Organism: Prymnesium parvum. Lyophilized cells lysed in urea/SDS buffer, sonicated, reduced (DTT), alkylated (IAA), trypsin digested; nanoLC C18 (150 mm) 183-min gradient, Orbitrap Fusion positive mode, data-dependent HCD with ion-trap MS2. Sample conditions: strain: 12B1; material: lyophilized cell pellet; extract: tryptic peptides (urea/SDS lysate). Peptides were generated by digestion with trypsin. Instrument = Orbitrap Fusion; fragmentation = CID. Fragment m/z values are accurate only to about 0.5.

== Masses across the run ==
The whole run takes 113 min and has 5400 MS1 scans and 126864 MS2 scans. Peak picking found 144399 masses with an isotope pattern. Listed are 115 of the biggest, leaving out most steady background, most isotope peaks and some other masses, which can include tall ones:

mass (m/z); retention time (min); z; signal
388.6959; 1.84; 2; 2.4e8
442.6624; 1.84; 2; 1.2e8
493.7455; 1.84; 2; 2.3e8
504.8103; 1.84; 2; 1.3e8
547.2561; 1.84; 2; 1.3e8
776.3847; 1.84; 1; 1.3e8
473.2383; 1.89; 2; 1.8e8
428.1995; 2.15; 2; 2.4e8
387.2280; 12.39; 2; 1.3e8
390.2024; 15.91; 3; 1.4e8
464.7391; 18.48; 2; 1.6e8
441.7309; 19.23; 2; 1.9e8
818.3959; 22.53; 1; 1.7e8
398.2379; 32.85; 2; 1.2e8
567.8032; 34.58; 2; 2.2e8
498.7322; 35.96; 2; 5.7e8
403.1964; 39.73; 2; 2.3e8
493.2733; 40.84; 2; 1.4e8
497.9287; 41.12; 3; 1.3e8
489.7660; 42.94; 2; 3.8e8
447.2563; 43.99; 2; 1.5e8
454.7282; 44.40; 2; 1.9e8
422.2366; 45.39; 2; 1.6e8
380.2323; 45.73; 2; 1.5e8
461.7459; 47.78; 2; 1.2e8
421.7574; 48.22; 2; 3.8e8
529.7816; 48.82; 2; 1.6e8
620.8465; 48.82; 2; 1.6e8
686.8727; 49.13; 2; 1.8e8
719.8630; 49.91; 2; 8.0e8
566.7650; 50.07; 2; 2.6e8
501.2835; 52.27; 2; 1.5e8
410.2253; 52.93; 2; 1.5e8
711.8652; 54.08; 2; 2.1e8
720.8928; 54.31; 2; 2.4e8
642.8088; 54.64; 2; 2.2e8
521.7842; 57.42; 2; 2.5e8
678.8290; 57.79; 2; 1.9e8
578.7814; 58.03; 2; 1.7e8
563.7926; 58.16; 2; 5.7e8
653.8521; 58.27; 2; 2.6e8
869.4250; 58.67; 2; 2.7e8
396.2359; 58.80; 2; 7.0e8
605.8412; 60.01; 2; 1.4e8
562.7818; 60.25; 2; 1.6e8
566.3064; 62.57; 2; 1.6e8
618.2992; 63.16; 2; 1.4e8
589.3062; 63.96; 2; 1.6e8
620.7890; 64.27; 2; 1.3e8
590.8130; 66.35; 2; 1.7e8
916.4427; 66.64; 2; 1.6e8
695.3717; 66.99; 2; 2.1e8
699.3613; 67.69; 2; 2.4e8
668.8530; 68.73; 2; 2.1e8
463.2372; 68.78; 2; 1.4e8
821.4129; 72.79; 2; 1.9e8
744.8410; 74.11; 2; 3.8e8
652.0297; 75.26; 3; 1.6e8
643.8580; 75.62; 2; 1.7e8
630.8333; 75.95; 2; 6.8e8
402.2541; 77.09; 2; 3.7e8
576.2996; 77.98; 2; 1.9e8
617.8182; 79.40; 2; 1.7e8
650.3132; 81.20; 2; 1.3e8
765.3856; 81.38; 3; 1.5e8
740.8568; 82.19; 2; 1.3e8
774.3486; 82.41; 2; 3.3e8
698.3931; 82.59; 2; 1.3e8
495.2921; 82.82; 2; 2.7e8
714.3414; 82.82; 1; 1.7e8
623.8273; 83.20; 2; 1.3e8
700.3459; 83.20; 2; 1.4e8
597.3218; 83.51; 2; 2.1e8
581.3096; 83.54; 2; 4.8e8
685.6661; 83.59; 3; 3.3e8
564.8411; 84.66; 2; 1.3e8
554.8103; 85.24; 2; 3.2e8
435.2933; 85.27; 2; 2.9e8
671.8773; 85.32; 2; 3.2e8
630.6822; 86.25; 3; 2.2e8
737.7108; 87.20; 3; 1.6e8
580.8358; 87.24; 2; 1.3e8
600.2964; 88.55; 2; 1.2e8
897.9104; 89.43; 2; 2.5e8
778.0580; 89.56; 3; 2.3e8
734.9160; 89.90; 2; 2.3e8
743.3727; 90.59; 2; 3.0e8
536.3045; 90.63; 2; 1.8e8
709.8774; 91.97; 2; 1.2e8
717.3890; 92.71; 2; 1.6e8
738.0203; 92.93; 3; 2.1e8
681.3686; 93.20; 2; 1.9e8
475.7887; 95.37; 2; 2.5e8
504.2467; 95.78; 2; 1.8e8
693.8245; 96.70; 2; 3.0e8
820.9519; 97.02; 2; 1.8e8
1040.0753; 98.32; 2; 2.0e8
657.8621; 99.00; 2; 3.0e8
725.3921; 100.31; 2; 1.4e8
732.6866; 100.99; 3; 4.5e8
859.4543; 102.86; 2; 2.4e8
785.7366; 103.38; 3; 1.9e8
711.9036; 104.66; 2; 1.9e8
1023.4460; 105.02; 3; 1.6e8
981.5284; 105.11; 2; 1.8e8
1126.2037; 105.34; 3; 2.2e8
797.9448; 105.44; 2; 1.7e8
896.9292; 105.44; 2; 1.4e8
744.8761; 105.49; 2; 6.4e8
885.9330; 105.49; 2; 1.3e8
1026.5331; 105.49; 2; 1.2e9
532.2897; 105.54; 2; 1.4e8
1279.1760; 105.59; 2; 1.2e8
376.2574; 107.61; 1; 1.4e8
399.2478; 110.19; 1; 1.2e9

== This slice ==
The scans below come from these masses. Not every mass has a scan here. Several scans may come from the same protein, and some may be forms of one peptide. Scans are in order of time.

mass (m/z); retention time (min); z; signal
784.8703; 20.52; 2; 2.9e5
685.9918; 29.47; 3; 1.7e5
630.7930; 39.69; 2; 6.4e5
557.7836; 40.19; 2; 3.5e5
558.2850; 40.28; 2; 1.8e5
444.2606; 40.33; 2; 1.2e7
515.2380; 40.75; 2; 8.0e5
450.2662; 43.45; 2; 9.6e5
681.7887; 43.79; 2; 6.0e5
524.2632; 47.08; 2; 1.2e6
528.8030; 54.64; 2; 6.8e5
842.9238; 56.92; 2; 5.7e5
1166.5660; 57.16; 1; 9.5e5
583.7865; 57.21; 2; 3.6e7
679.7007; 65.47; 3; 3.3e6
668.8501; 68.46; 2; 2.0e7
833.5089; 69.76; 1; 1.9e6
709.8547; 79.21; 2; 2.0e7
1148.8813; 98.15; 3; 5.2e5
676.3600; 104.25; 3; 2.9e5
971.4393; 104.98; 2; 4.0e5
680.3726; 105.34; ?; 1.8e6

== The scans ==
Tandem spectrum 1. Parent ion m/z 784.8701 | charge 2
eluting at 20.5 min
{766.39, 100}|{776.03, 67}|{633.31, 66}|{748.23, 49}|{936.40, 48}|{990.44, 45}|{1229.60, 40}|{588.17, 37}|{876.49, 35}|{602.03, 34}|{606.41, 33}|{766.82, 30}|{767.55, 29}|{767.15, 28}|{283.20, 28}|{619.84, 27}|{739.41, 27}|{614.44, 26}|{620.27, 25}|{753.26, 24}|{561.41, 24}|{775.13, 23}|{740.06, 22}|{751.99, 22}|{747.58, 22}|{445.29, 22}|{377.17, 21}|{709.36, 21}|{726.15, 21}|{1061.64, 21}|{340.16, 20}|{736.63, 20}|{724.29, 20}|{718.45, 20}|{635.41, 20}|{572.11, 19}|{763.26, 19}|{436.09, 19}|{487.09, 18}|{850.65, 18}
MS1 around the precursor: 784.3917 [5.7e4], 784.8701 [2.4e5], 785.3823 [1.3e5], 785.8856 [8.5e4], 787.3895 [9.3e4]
Annotation: 283.20 -> b3+; 340.16 -> b4+; 377.17 -> y3+; 561.41 -> b7-H2O+; 606.41 -> y13-H2O++; 633.31 -> y6+; 736.63 -> y16++; 748.23 -> y7+; 776.03 -> precursor-H2O++; 876.49 -> y9+; 936.40 -> b11+; 990.44 -> y10+; 1229.60 -> y13+
Best candidate: PGQGPAANGADAGQTTR - almost certain

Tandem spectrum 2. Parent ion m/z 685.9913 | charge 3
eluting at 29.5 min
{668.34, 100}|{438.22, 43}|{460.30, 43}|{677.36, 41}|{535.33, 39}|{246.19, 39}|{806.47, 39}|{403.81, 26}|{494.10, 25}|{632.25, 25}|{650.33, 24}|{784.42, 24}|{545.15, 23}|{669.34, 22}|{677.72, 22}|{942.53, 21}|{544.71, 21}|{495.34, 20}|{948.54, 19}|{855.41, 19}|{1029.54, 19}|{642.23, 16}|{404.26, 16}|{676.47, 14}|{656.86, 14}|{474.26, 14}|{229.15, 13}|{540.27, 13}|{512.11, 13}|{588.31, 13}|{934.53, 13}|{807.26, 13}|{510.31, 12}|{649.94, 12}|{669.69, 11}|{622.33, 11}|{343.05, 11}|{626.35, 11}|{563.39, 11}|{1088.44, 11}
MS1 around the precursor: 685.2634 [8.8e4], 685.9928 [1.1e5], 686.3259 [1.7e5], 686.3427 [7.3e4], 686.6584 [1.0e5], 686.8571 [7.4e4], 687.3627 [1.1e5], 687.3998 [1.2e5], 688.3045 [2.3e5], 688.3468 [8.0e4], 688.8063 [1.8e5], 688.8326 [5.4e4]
Annotation: none made
Best candidate: unknown

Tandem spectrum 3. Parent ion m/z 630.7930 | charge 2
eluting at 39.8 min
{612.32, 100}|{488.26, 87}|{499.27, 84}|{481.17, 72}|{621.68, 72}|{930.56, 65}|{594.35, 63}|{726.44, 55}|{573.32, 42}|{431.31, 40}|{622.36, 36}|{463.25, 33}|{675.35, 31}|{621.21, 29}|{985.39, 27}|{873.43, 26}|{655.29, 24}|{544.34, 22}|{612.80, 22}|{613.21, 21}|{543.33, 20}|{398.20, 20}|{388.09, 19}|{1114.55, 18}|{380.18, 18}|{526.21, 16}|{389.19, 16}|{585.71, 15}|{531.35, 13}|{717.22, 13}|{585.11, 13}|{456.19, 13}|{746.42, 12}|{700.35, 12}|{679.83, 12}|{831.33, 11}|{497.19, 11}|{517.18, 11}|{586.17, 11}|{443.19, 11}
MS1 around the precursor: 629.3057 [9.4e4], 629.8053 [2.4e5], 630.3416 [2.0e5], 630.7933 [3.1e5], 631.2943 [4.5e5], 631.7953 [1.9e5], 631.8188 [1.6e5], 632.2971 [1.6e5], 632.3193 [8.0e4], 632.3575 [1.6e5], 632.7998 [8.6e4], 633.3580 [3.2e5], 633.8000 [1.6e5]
Annotation: 388.09 -> b4+; 389.19 -> y3+; 517.18 -> b5-H2O+; 526.21 -> y4+; 573.32 -> y10++; 621.68 -> precursor-H2O++; 655.29 -> y5+; 717.22 -> b7-H2O+; 726.44 -> y6+; 873.43 -> y7+; 930.56 -> y8+; 985.39 -> b9+; 1114.55 -> b10+
Best candidate: DSQGFAEHIEK - almost certain

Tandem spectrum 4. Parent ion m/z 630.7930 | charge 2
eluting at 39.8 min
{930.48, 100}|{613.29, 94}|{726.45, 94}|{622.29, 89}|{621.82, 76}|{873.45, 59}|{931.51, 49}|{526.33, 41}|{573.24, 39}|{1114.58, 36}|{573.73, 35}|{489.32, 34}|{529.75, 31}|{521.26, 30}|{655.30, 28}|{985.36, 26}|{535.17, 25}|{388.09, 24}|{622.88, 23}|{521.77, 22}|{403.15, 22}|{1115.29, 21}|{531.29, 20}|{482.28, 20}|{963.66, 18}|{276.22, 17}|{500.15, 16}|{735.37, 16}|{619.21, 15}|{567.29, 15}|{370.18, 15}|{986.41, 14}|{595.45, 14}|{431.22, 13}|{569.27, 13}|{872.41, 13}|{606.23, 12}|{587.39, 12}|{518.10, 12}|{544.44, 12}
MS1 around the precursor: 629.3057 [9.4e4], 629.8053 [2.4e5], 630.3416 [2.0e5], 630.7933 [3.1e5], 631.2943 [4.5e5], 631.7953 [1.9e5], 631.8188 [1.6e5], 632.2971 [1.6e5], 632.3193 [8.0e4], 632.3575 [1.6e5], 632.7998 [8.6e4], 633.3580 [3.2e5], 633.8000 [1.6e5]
The same precursor as scan 3 and at about the same time. Recurring here: that scan's b9+, b10+, y4+, y5+, y6+, y7+, y8+ and y10++.
Annotation: 276.22 -> y2+; 370.18 -> b4-H2O+; 388.09 -> b4+; 518.10 -> b5-NH3+; 526.33 -> y4+; 529.75 -> y9++; 535.17 -> b5+; 573.24 -> y10++; 606.23 -> b6+; 621.82 -> precursor-H2O++; 655.30 -> y5+; 726.45 -> y6+; 735.37 -> b7+; 872.41 -> b8+; 873.45 -> y7+; 930.48 -> y8+; 931.51 -> y8+ 13C; 985.36 -> b9+; 986.41 -> b9+ 13C; 1114.58 -> b10+
Best candidate: DSQGFAEHIEK - almost certain

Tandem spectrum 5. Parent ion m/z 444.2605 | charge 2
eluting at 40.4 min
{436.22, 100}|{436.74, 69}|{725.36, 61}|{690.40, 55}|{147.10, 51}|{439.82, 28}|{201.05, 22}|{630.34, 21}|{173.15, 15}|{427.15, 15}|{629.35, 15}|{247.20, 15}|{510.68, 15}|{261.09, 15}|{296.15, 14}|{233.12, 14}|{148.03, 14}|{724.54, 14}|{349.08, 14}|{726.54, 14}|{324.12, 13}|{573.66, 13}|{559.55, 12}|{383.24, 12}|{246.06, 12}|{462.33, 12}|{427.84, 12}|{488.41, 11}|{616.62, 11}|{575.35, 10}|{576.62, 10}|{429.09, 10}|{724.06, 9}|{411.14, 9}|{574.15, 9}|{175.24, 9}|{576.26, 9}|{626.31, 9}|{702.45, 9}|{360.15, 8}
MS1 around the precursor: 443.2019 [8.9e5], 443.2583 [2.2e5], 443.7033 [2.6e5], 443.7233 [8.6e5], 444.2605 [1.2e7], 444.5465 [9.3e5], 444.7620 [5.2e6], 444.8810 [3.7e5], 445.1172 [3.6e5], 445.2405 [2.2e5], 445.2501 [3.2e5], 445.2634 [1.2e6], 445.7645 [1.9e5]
Annotation: none made
Best candidate: no peptide assigned

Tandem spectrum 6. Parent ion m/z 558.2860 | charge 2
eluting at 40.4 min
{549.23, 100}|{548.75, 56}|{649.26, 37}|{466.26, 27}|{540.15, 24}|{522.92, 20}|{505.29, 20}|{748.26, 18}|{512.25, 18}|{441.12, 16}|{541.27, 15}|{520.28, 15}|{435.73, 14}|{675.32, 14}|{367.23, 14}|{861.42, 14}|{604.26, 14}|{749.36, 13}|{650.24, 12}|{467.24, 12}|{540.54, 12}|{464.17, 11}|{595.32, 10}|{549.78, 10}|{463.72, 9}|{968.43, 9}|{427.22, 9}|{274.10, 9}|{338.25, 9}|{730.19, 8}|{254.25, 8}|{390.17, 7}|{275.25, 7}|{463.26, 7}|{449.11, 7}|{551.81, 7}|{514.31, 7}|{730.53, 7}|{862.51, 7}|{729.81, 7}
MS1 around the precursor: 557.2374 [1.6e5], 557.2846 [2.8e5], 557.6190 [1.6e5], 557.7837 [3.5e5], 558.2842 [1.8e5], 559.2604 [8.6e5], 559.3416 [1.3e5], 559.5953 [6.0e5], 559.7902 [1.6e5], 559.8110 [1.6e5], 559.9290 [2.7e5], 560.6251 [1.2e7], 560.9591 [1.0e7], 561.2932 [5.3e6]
Annotation: 254.25 -> b3+; 367.23 -> b4+; 449.11 -> y3+; 466.26 -> b5+; 520.28 -> y4+; 549.23 -> precursor-H2O++; 595.32 -> b6+; 649.26 -> y5+; 650.24 -> y5+ 13C; 748.26 -> y6+; 861.42 -> y7+; 862.51 -> y7+ 13C
Best candidate: GPVLVEANC[+57.0215]R with an M+1 precursor - almost certain

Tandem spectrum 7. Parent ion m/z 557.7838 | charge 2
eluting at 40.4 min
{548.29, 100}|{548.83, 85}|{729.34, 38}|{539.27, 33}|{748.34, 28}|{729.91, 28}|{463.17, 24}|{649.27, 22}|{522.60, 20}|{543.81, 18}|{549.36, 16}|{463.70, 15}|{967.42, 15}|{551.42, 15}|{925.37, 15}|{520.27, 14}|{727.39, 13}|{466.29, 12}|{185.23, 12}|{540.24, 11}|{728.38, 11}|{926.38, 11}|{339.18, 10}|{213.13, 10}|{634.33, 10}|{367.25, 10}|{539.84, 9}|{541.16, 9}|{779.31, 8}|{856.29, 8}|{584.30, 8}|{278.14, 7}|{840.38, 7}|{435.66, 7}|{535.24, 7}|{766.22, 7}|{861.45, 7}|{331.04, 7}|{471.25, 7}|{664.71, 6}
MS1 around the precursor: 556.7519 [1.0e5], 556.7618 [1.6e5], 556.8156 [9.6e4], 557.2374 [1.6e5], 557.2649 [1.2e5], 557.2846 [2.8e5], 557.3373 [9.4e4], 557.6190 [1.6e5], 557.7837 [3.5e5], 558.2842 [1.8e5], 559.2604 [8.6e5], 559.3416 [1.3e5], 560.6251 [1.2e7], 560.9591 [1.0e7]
Annotation: 339.18 -> a4+; 367.25 -> b4+; 466.29 -> b5+; 520.27 -> y4+; 548.29 -> precursor-H2O++; 649.27 -> y5+; 748.34 -> y6+; 861.45 -> y7+
Best candidate: GPVLVEANC[+57.0215]R - highly likely

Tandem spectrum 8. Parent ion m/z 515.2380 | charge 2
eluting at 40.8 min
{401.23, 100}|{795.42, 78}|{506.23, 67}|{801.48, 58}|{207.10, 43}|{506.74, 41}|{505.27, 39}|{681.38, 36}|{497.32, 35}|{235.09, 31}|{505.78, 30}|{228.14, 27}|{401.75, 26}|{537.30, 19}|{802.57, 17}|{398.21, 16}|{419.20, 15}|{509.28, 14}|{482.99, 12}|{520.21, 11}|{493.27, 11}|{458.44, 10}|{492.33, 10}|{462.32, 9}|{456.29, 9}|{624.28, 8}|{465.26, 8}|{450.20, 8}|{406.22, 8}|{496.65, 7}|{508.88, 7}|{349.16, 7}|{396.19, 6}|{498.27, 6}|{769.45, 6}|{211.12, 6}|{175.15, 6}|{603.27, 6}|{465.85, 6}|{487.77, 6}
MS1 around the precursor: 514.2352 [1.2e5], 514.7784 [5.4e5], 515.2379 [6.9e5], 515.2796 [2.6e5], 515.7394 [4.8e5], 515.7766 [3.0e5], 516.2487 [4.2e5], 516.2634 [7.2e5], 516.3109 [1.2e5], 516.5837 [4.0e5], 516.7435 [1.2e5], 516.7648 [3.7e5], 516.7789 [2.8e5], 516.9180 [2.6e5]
Annotation: 175.15 -> y1+; 207.10 -> a2+; 235.09 -> b2+; 349.16 -> b3+; 398.21 -> y7++; 406.22 -> b4+; 450.20 -> y3+; 465.26 -> a5+; 493.27 -> b5+; 506.23 -> precursor-H2O++; 520.21 -> y4-NH3+; 537.30 -> y4+; 624.28 -> y5+; 681.38 -> y6+; 795.42 -> y7+
Best candidate: SFNGSSFQR - almost certain

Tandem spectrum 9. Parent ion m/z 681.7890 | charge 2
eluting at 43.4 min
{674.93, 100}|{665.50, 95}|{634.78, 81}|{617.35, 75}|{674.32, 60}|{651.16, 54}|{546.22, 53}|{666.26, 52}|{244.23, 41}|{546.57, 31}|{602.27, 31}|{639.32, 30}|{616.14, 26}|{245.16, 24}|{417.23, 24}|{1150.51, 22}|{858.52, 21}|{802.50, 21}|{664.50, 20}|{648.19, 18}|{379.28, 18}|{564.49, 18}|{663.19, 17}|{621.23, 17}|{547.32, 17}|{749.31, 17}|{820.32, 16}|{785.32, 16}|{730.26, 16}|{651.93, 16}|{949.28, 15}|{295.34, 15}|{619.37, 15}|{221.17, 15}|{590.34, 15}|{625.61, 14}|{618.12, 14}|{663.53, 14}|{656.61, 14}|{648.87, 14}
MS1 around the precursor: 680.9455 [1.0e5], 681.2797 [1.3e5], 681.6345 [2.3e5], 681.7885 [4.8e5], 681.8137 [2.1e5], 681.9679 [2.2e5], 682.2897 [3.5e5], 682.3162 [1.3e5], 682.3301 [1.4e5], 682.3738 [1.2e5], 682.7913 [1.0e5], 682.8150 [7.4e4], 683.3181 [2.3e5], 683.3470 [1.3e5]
Annotation: none made
Best candidate: no confident match

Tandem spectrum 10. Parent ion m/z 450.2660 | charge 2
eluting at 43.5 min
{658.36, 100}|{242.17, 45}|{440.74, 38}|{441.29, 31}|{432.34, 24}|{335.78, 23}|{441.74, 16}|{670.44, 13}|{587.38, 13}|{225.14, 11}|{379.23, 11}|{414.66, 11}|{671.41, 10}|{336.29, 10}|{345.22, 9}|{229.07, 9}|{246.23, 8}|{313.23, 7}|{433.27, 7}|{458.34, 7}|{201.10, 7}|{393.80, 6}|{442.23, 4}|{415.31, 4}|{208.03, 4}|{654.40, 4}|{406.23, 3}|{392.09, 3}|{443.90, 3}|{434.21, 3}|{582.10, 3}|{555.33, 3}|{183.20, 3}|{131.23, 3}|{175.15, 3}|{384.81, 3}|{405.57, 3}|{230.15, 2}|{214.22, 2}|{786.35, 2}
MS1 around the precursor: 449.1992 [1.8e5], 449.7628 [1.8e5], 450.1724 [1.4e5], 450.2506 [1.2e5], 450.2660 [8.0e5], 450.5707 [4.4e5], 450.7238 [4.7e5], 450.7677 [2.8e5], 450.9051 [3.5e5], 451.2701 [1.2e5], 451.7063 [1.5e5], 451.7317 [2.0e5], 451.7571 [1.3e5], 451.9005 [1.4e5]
Annotation: 175.15 -> y1+; 214.22 -> a2+; 225.14 -> b2-NH3+; 229.07 -> y2-NH3+; 242.17 -> b2+; 246.23 -> y2+; 313.23 -> b3+; 345.22 -> y3+; 393.80 -> y7++; 441.29 -> precursor-H2O++; 458.34 -> y4+; 555.33 -> b5+; 587.38 -> y5+; 654.40 -> b6+; 658.36 -> y6+
Best candidate: LQAELVAR - almost certain

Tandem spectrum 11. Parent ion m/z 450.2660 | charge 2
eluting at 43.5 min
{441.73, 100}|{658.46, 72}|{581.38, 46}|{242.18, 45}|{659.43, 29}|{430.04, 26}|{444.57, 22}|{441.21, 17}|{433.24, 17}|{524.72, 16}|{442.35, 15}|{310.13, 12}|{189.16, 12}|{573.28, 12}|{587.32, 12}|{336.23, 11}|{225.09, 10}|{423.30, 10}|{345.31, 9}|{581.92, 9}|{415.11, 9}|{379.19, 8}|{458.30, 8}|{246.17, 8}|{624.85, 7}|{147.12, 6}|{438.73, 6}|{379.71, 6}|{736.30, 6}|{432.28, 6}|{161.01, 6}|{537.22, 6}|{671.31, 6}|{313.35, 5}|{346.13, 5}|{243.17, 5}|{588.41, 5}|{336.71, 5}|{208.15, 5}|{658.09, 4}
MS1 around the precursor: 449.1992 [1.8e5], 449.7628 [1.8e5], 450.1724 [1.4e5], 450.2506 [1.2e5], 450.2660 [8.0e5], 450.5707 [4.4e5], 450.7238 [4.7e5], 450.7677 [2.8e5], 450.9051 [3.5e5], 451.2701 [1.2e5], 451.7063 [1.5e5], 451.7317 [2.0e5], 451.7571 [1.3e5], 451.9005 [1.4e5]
The same precursor as scan 10 and at about the same time. The peaks in common include that scan's b2+, b3+, y2+, y3+, y4+, y5+ and y6+.
Annotation: 225.09 -> b2-NH3+; 242.18 -> b2+; 246.17 -> y2+; 313.35 -> b3+; 345.31 -> y3+; 441.73 -> precursor-H2O++; 458.30 -> y4+; 587.32 -> y5+; 588.41 -> y5+ 13C; 658.46 -> y6+; 659.43 -> y6+ 13C
Best candidate: LQAELVAR - almost certain

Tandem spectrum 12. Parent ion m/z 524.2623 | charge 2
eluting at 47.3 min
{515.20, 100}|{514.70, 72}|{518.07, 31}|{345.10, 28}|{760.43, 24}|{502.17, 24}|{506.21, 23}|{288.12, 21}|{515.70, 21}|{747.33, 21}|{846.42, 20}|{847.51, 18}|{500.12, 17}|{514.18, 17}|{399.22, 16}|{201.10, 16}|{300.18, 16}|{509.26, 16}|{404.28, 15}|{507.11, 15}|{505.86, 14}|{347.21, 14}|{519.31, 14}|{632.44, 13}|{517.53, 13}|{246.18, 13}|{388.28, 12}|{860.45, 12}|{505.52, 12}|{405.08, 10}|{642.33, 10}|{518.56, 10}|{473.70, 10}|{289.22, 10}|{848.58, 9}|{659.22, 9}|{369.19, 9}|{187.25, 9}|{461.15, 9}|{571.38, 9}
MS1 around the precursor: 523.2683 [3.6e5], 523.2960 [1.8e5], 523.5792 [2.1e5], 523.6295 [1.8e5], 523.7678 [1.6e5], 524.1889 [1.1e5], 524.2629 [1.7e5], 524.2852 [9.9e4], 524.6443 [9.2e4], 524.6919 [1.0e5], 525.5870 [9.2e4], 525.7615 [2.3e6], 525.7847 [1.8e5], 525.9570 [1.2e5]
Annotation: 515.20 -> precursor-H2O++; 571.38 -> y5-NH3+ or b6-NH3+
Best candidate: SALMGQGIDR - about even; alternatively AEVVEMVNR with an M+1 precursor - less likely
More than one peptide fits the precursor and some of the fragments.

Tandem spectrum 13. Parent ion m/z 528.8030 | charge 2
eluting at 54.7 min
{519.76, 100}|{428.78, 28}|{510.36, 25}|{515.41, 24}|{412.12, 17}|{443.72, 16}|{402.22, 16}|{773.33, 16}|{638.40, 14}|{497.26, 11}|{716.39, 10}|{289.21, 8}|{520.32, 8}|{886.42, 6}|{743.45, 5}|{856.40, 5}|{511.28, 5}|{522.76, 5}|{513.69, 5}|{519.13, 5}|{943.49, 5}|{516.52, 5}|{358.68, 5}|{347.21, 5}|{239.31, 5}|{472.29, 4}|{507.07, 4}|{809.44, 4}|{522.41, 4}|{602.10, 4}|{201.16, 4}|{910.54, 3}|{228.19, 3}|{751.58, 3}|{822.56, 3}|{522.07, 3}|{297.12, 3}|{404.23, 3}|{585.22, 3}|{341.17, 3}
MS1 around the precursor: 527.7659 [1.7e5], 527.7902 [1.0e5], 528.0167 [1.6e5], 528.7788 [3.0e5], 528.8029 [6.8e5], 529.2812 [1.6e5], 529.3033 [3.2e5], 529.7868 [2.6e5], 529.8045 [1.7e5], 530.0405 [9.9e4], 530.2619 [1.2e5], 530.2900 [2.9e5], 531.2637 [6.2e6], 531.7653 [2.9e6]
Annotation: 201.16 -> y2-NH3+; 289.21 -> y3+; 297.12 -> b3-NH3+; 402.22 -> y4+; 412.12 -> b4-NH3+; 515.41 -> y5+; 516.52 -> y5+ 13C; 519.76 -> precursor-H2O++; 638.40 -> b6-NH3+; 743.45 -> y7+; 822.56 -> b8-NH3+
Best candidate: QGQDLILAAK - almost certain

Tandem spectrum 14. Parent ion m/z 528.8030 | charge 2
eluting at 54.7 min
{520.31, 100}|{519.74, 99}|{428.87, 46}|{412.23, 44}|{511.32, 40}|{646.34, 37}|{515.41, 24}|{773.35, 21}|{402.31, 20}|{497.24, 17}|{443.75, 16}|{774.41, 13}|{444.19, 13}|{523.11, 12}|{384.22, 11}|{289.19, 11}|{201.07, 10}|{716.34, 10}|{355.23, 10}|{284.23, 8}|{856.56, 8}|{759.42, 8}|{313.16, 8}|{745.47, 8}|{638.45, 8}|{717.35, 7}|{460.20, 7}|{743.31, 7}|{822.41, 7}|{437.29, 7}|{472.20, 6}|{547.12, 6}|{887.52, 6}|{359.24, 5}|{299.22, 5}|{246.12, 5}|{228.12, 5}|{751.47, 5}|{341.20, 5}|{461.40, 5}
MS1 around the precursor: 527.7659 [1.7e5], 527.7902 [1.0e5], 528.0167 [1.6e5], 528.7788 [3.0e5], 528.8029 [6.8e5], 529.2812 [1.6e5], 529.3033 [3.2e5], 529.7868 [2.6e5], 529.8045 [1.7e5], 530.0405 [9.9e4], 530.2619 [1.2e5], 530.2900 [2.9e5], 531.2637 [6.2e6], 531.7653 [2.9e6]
Same precursor as scan 13 and at about the same time. Shared peaks include that scan's y3+, y4+, y5+ and y7+.
Annotation: 201.07 -> y2-NH3+; 289.19 -> y3+; 384.22 -> y4-H2O+; 402.31 -> y4+; 412.23 -> b4-NH3+; 515.41 -> y5+; 519.74 -> precursor-H2O++; 638.45 -> b6-NH3+; 743.31 -> y7+; 751.47 -> b7-NH3+; 822.41 -> b8-NH3+
Best candidate: QGQDLILAAK - almost certain

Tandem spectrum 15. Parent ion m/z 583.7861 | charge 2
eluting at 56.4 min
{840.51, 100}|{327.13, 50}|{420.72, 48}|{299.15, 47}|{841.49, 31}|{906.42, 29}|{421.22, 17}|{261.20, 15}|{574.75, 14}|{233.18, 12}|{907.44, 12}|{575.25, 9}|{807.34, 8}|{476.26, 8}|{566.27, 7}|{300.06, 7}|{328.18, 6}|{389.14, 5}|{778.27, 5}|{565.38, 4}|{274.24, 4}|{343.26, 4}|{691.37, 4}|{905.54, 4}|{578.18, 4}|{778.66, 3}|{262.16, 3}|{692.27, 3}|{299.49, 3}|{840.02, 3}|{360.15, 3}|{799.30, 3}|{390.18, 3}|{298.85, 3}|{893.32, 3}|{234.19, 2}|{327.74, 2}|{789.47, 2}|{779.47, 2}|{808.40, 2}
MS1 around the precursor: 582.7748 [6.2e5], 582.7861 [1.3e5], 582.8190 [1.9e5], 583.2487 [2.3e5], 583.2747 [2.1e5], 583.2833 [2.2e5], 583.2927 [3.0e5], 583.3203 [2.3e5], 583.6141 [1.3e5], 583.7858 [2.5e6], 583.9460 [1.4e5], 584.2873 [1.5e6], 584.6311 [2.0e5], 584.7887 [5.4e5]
Annotation: 233.18 -> a2+; 261.20 -> b2+; 274.24 -> y2+; 343.26 -> b3-NH3+; 360.15 -> b3+; 389.14 -> y3+; 476.26 -> y4+; 574.75 -> precursor-H2O++; 691.37 -> b6+; 778.27 -> b7+; 807.34 -> y7+; 808.40 -> y7+ 13C; 893.32 -> b8+; 906.42 -> y8+; 907.44 -> y8+ 13C
Best candidate: IFVDTDSDVR - almost certain

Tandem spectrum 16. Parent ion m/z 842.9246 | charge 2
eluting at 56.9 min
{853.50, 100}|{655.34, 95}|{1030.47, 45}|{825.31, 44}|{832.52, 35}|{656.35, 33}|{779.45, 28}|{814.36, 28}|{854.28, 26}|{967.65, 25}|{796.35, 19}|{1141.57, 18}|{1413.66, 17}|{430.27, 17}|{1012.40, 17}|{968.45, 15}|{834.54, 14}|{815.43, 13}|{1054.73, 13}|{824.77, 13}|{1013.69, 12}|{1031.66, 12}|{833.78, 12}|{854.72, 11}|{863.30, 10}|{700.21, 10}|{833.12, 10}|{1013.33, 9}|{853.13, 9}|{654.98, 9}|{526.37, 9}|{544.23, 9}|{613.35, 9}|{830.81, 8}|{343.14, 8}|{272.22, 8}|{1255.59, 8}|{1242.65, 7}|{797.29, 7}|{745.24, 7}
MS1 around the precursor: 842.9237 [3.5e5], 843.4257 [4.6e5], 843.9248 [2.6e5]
Annotation: 272.22 -> y2+; 343.14 -> y3+; 430.27 -> y4+; 526.37 -> b5-H2O+; 544.23 -> b5+; 613.35 -> b6-H2O+; 655.34 -> y7+; 656.35 -> y7+ 13C; 814.36 -> b8-H2O+; 832.52 -> b8+; 833.78 -> precursor-H2O++; 853.50 -> y9+; 967.65 -> y10+; 968.45 -> y10+ 13C; 1030.47 -> b10+; 1031.66 -> b10+ 13C; 1054.73 -> y11+; 1141.57 -> y12+; 1242.65 -> y13+; 1255.59 -> b13+; 1413.66 -> b15+
Best candidate: SLEITSSNPTPGASAPR - almost certain

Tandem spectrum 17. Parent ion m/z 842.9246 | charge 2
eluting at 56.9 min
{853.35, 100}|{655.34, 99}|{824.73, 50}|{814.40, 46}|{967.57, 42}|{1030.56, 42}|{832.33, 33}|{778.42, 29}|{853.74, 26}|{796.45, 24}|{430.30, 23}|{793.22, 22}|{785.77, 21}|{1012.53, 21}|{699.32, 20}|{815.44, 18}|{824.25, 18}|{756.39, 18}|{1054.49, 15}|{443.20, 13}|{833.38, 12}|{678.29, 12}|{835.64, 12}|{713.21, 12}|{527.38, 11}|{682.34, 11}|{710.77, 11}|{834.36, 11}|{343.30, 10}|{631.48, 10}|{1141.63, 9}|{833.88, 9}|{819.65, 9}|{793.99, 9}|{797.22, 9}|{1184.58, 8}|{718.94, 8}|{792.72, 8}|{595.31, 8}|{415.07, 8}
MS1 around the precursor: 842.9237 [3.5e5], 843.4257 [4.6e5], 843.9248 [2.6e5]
Same precursor as scan 16 and at about the same time. Recurring here: scan 16's b10+, y3+, y4+, y7+, y9+, y10+, y11+ and y12+.
Annotation: 343.30 -> y3+; 415.07 -> a4+; 430.30 -> y4+; 443.20 -> b4+; 631.48 -> b6+; 655.34 -> y7+; 678.29 -> y14++; 756.39 -> y8+; 814.40 -> b8-H2O+; 815.44 -> b8-H2O+ 13C; 832.33 -> b8+; 833.38 -> b8+ 13C; 833.88 -> precursor-H2O++; 853.35 -> y9+; 967.57 -> y10+; 1012.53 -> b10-H2O+; 1030.56 -> b10+; 1054.49 -> y11+; 1141.63 -> y12+; 1184.58 -> b12+
Best candidate: SLEITSSNPTPGASAPR - almost certain

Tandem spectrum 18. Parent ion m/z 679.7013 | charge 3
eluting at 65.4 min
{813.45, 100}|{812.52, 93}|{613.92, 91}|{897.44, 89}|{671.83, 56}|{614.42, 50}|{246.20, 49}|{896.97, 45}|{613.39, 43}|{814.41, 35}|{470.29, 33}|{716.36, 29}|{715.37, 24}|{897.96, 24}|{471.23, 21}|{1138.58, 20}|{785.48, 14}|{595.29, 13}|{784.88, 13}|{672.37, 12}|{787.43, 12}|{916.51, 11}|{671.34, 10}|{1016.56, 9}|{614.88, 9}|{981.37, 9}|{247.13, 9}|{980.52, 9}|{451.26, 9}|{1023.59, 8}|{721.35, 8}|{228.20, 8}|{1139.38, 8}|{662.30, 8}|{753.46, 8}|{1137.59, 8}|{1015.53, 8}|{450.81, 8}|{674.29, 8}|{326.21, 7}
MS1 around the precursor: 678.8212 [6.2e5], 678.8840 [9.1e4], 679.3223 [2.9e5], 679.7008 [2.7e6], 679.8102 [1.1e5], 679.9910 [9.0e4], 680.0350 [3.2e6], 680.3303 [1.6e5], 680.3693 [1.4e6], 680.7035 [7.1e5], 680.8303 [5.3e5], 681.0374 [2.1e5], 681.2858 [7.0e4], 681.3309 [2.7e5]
Annotation: none made
Best candidate: unassigned

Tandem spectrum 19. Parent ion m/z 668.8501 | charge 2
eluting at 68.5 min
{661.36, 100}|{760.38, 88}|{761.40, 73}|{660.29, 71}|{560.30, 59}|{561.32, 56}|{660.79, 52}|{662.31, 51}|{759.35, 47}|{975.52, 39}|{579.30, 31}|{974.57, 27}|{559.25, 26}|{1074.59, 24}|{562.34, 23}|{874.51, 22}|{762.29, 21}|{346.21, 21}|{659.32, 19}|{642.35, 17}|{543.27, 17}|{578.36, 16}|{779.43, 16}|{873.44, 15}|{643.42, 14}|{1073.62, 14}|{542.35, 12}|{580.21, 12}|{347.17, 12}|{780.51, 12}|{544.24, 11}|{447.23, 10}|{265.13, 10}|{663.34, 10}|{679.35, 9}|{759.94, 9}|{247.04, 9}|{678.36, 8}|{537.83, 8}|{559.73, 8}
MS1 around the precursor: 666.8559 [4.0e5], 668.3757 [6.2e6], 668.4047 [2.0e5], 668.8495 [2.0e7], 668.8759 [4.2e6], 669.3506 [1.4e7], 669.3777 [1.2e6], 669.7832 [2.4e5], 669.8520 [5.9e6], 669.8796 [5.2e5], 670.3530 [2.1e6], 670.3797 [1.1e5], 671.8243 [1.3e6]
Annotation: none made
Best candidate: none found

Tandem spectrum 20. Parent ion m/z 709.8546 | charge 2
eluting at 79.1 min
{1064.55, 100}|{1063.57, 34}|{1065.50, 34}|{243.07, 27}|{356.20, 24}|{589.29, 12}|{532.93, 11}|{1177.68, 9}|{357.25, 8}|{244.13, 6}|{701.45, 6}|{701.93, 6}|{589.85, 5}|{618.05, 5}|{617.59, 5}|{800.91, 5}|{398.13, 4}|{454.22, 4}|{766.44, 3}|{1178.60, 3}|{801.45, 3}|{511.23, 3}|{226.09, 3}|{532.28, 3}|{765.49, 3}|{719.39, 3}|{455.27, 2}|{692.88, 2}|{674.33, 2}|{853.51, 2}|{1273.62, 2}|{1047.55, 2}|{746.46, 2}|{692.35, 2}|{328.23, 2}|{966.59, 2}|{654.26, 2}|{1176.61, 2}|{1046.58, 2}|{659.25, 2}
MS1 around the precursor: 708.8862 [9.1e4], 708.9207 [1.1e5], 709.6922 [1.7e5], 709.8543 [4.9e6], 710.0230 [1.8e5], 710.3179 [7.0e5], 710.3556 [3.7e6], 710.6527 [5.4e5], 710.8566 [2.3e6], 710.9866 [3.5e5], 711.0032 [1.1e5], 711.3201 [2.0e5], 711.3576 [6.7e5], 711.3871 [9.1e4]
Annotation: 226.09 -> b3-NH3+; 243.07 -> b3+; 328.23 -> a4+; 356.20 -> b4+; 357.25 -> b4+ 13C; 454.22 -> y3+; 532.28 -> y9++; 589.29 -> y10++; 654.26 -> b7+; 765.49 -> y6+; 1046.58 -> y9-NH3+; 1063.57 -> y9+; 1176.61 -> y10+
Best candidate: NGALPNSPTLC[+57.0215]FK - highly likely

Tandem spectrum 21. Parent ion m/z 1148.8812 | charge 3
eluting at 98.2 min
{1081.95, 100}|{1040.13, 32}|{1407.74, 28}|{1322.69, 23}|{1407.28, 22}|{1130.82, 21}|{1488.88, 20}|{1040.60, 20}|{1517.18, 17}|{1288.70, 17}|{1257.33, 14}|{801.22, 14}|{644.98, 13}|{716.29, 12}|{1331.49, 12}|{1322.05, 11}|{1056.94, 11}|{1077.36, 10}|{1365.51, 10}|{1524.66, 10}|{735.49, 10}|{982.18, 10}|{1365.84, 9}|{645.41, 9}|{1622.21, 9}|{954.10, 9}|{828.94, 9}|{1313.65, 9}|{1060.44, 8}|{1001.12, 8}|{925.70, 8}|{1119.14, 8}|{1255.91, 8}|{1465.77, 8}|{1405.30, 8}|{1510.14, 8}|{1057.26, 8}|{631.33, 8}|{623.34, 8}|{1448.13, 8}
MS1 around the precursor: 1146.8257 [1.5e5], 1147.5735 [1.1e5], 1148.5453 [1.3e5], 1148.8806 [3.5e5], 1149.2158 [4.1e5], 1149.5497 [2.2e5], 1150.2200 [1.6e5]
Annotation: none made
Best candidate: unknown

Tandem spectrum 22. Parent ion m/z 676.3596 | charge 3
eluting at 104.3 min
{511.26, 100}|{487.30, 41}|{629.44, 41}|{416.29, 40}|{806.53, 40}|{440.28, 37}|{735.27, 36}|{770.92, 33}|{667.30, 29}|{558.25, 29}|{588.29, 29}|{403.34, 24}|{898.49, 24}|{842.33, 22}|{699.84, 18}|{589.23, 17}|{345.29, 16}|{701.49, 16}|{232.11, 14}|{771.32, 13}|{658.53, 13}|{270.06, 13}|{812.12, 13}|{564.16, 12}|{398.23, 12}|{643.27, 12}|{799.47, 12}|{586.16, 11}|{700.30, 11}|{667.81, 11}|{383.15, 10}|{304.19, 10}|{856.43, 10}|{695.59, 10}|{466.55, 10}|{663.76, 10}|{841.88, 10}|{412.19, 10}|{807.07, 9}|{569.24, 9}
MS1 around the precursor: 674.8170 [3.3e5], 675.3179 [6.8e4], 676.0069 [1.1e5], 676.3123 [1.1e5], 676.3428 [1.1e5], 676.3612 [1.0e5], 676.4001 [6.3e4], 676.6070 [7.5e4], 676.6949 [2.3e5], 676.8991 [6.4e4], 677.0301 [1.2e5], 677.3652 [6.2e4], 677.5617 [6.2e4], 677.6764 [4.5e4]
Annotation: 232.11 -> y2+; 270.06 -> b3+; 345.29 -> y3+; 398.23 -> y4-H2O+; 416.29 -> y4+; 487.30 -> y5+; 558.25 -> y6+; 586.16 -> b11++; 629.44 -> y7+; 643.27 -> b13++; 699.84 -> b14++; 735.27 -> b15++; 770.92 -> b16++; 799.47 -> y9+; 806.53 -> b17++; 842.33 -> b18++; 856.43 -> y10+ or b8-NH3+; 898.49 -> b19++
Best candidate: LVGEVSQC[+57.0215]QGLGGLAAAALGR - highly likely

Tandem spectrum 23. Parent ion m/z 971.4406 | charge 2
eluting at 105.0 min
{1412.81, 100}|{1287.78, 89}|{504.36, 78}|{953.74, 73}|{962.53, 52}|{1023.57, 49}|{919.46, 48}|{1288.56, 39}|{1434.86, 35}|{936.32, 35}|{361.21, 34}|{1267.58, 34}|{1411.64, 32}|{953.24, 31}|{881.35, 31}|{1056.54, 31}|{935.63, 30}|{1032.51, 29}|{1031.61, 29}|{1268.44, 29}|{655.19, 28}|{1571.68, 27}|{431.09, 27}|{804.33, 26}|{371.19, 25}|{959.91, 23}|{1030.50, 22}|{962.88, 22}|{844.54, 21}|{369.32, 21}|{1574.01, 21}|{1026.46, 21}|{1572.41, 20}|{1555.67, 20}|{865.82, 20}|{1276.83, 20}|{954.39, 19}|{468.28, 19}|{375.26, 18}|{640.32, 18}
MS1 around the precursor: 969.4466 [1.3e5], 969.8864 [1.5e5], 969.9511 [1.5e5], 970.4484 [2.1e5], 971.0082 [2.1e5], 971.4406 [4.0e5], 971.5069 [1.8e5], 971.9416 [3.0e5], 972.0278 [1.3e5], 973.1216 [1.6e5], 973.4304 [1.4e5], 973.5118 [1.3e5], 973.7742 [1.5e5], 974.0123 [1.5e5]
Annotation: 361.21 -> b3-H2O+; 371.19 -> y3+; 640.32 -> y6-NH3+; 655.19 -> b5+; 804.33 -> y7+; 919.46 -> y8+; 936.32 -> y16++; 962.53 -> precursor-H2O++; 1023.57 -> b9+; 1267.58 -> b11-H2O+; 1268.44 -> b11-H2O+ 13C; 1287.78 -> y12+; 1434.86 -> y13+; 1571.68 -> b14+
Best candidate: AC[+57.0215]FEFPDGVDFGTQPVR - highly likely

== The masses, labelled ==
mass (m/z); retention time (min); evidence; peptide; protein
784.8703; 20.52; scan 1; PGQGPAANGADAGQTTR; EF-hand domain-containing protein (A0AB34II28)
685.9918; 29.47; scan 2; no label; -
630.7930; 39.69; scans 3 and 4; DSQGFAEHIEK; Choline/carnitine acyltransferase domain-containing protein (A0AB34JX45)
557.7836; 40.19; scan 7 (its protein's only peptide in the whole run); GPVLVEANC[+57.0215]R; ATP-grasp domain-containing protein (A0AB34J9J6) (rests on one peptide)
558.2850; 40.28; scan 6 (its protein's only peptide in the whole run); GPVLVEANC[+57.0215]R with an M+1 precursor; ATP-grasp domain-containing protein (A0AB34J9J6) (rests on one peptide)
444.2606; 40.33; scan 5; no label; -
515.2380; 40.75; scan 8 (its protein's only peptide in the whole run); SFNGSSFQR; Uncharacterized protein (A0AB34JRH1) (rests on one peptide)
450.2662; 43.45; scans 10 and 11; LQAELVAR; Choline/carnitine acyltransferase domain-containing protein (A0AB34JX45)
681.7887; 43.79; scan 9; no label; -
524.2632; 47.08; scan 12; SALMGQGIDR (only a guess); Choline/carnitine acyltransferase domain-containing protein (A0AB34JX45), if the peptide is right
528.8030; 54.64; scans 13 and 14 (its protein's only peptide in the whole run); QGQDLILAAK; Uncharacterized protein (A0AB34JLP8) (rests on one peptide)
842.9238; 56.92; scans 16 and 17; SLEITSSNPTPGASAPR; EF-hand domain-containing protein (A0AB34II28)
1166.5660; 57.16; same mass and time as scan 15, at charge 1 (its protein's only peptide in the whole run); IFVDTDSDVR; Uridine kinase (A0AB34JGT8) (rests on one peptide)
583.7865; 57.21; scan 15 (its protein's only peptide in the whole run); IFVDTDSDVR; Uridine kinase (A0AB34JGT8) (rests on one peptide)
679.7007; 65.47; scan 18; no label; -
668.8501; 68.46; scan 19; no label; -
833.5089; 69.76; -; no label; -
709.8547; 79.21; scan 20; NGALPNSPTLC[+57.0215]FK; ShKT domain-containing protein (A0AB34JXV7)
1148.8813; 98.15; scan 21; no label; -
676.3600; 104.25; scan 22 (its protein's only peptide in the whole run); LVGEVSQC[+57.0215]QGLGGLAAAALGR; 33 kDa chaperonin (A0AB34J6K1) (rests on one peptide)
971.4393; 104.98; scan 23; AC[+57.0215]FEFPDGVDFGTQPVR; EF-hand domain-containing protein (A0AB34II28)
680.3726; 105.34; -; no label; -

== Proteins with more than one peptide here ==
- Scans 1, 16, 17 and 23: 3 peptides of EF-hand domain-containing protein (AB1Y20_012509, A0AB34II28). These scans cover residues 2-18, 192-208 and 3518-3534 of its 4717 residues.
- Scans 3, 4, 10 and 11: 2 peptides of Choline/carnitine acyltransferase domain-containing protein (AB1Y20_015425, A0AB34JX45). These scans cover residues 102-109 and 629-639 of its 651 residues. Scan 12 may belong here too.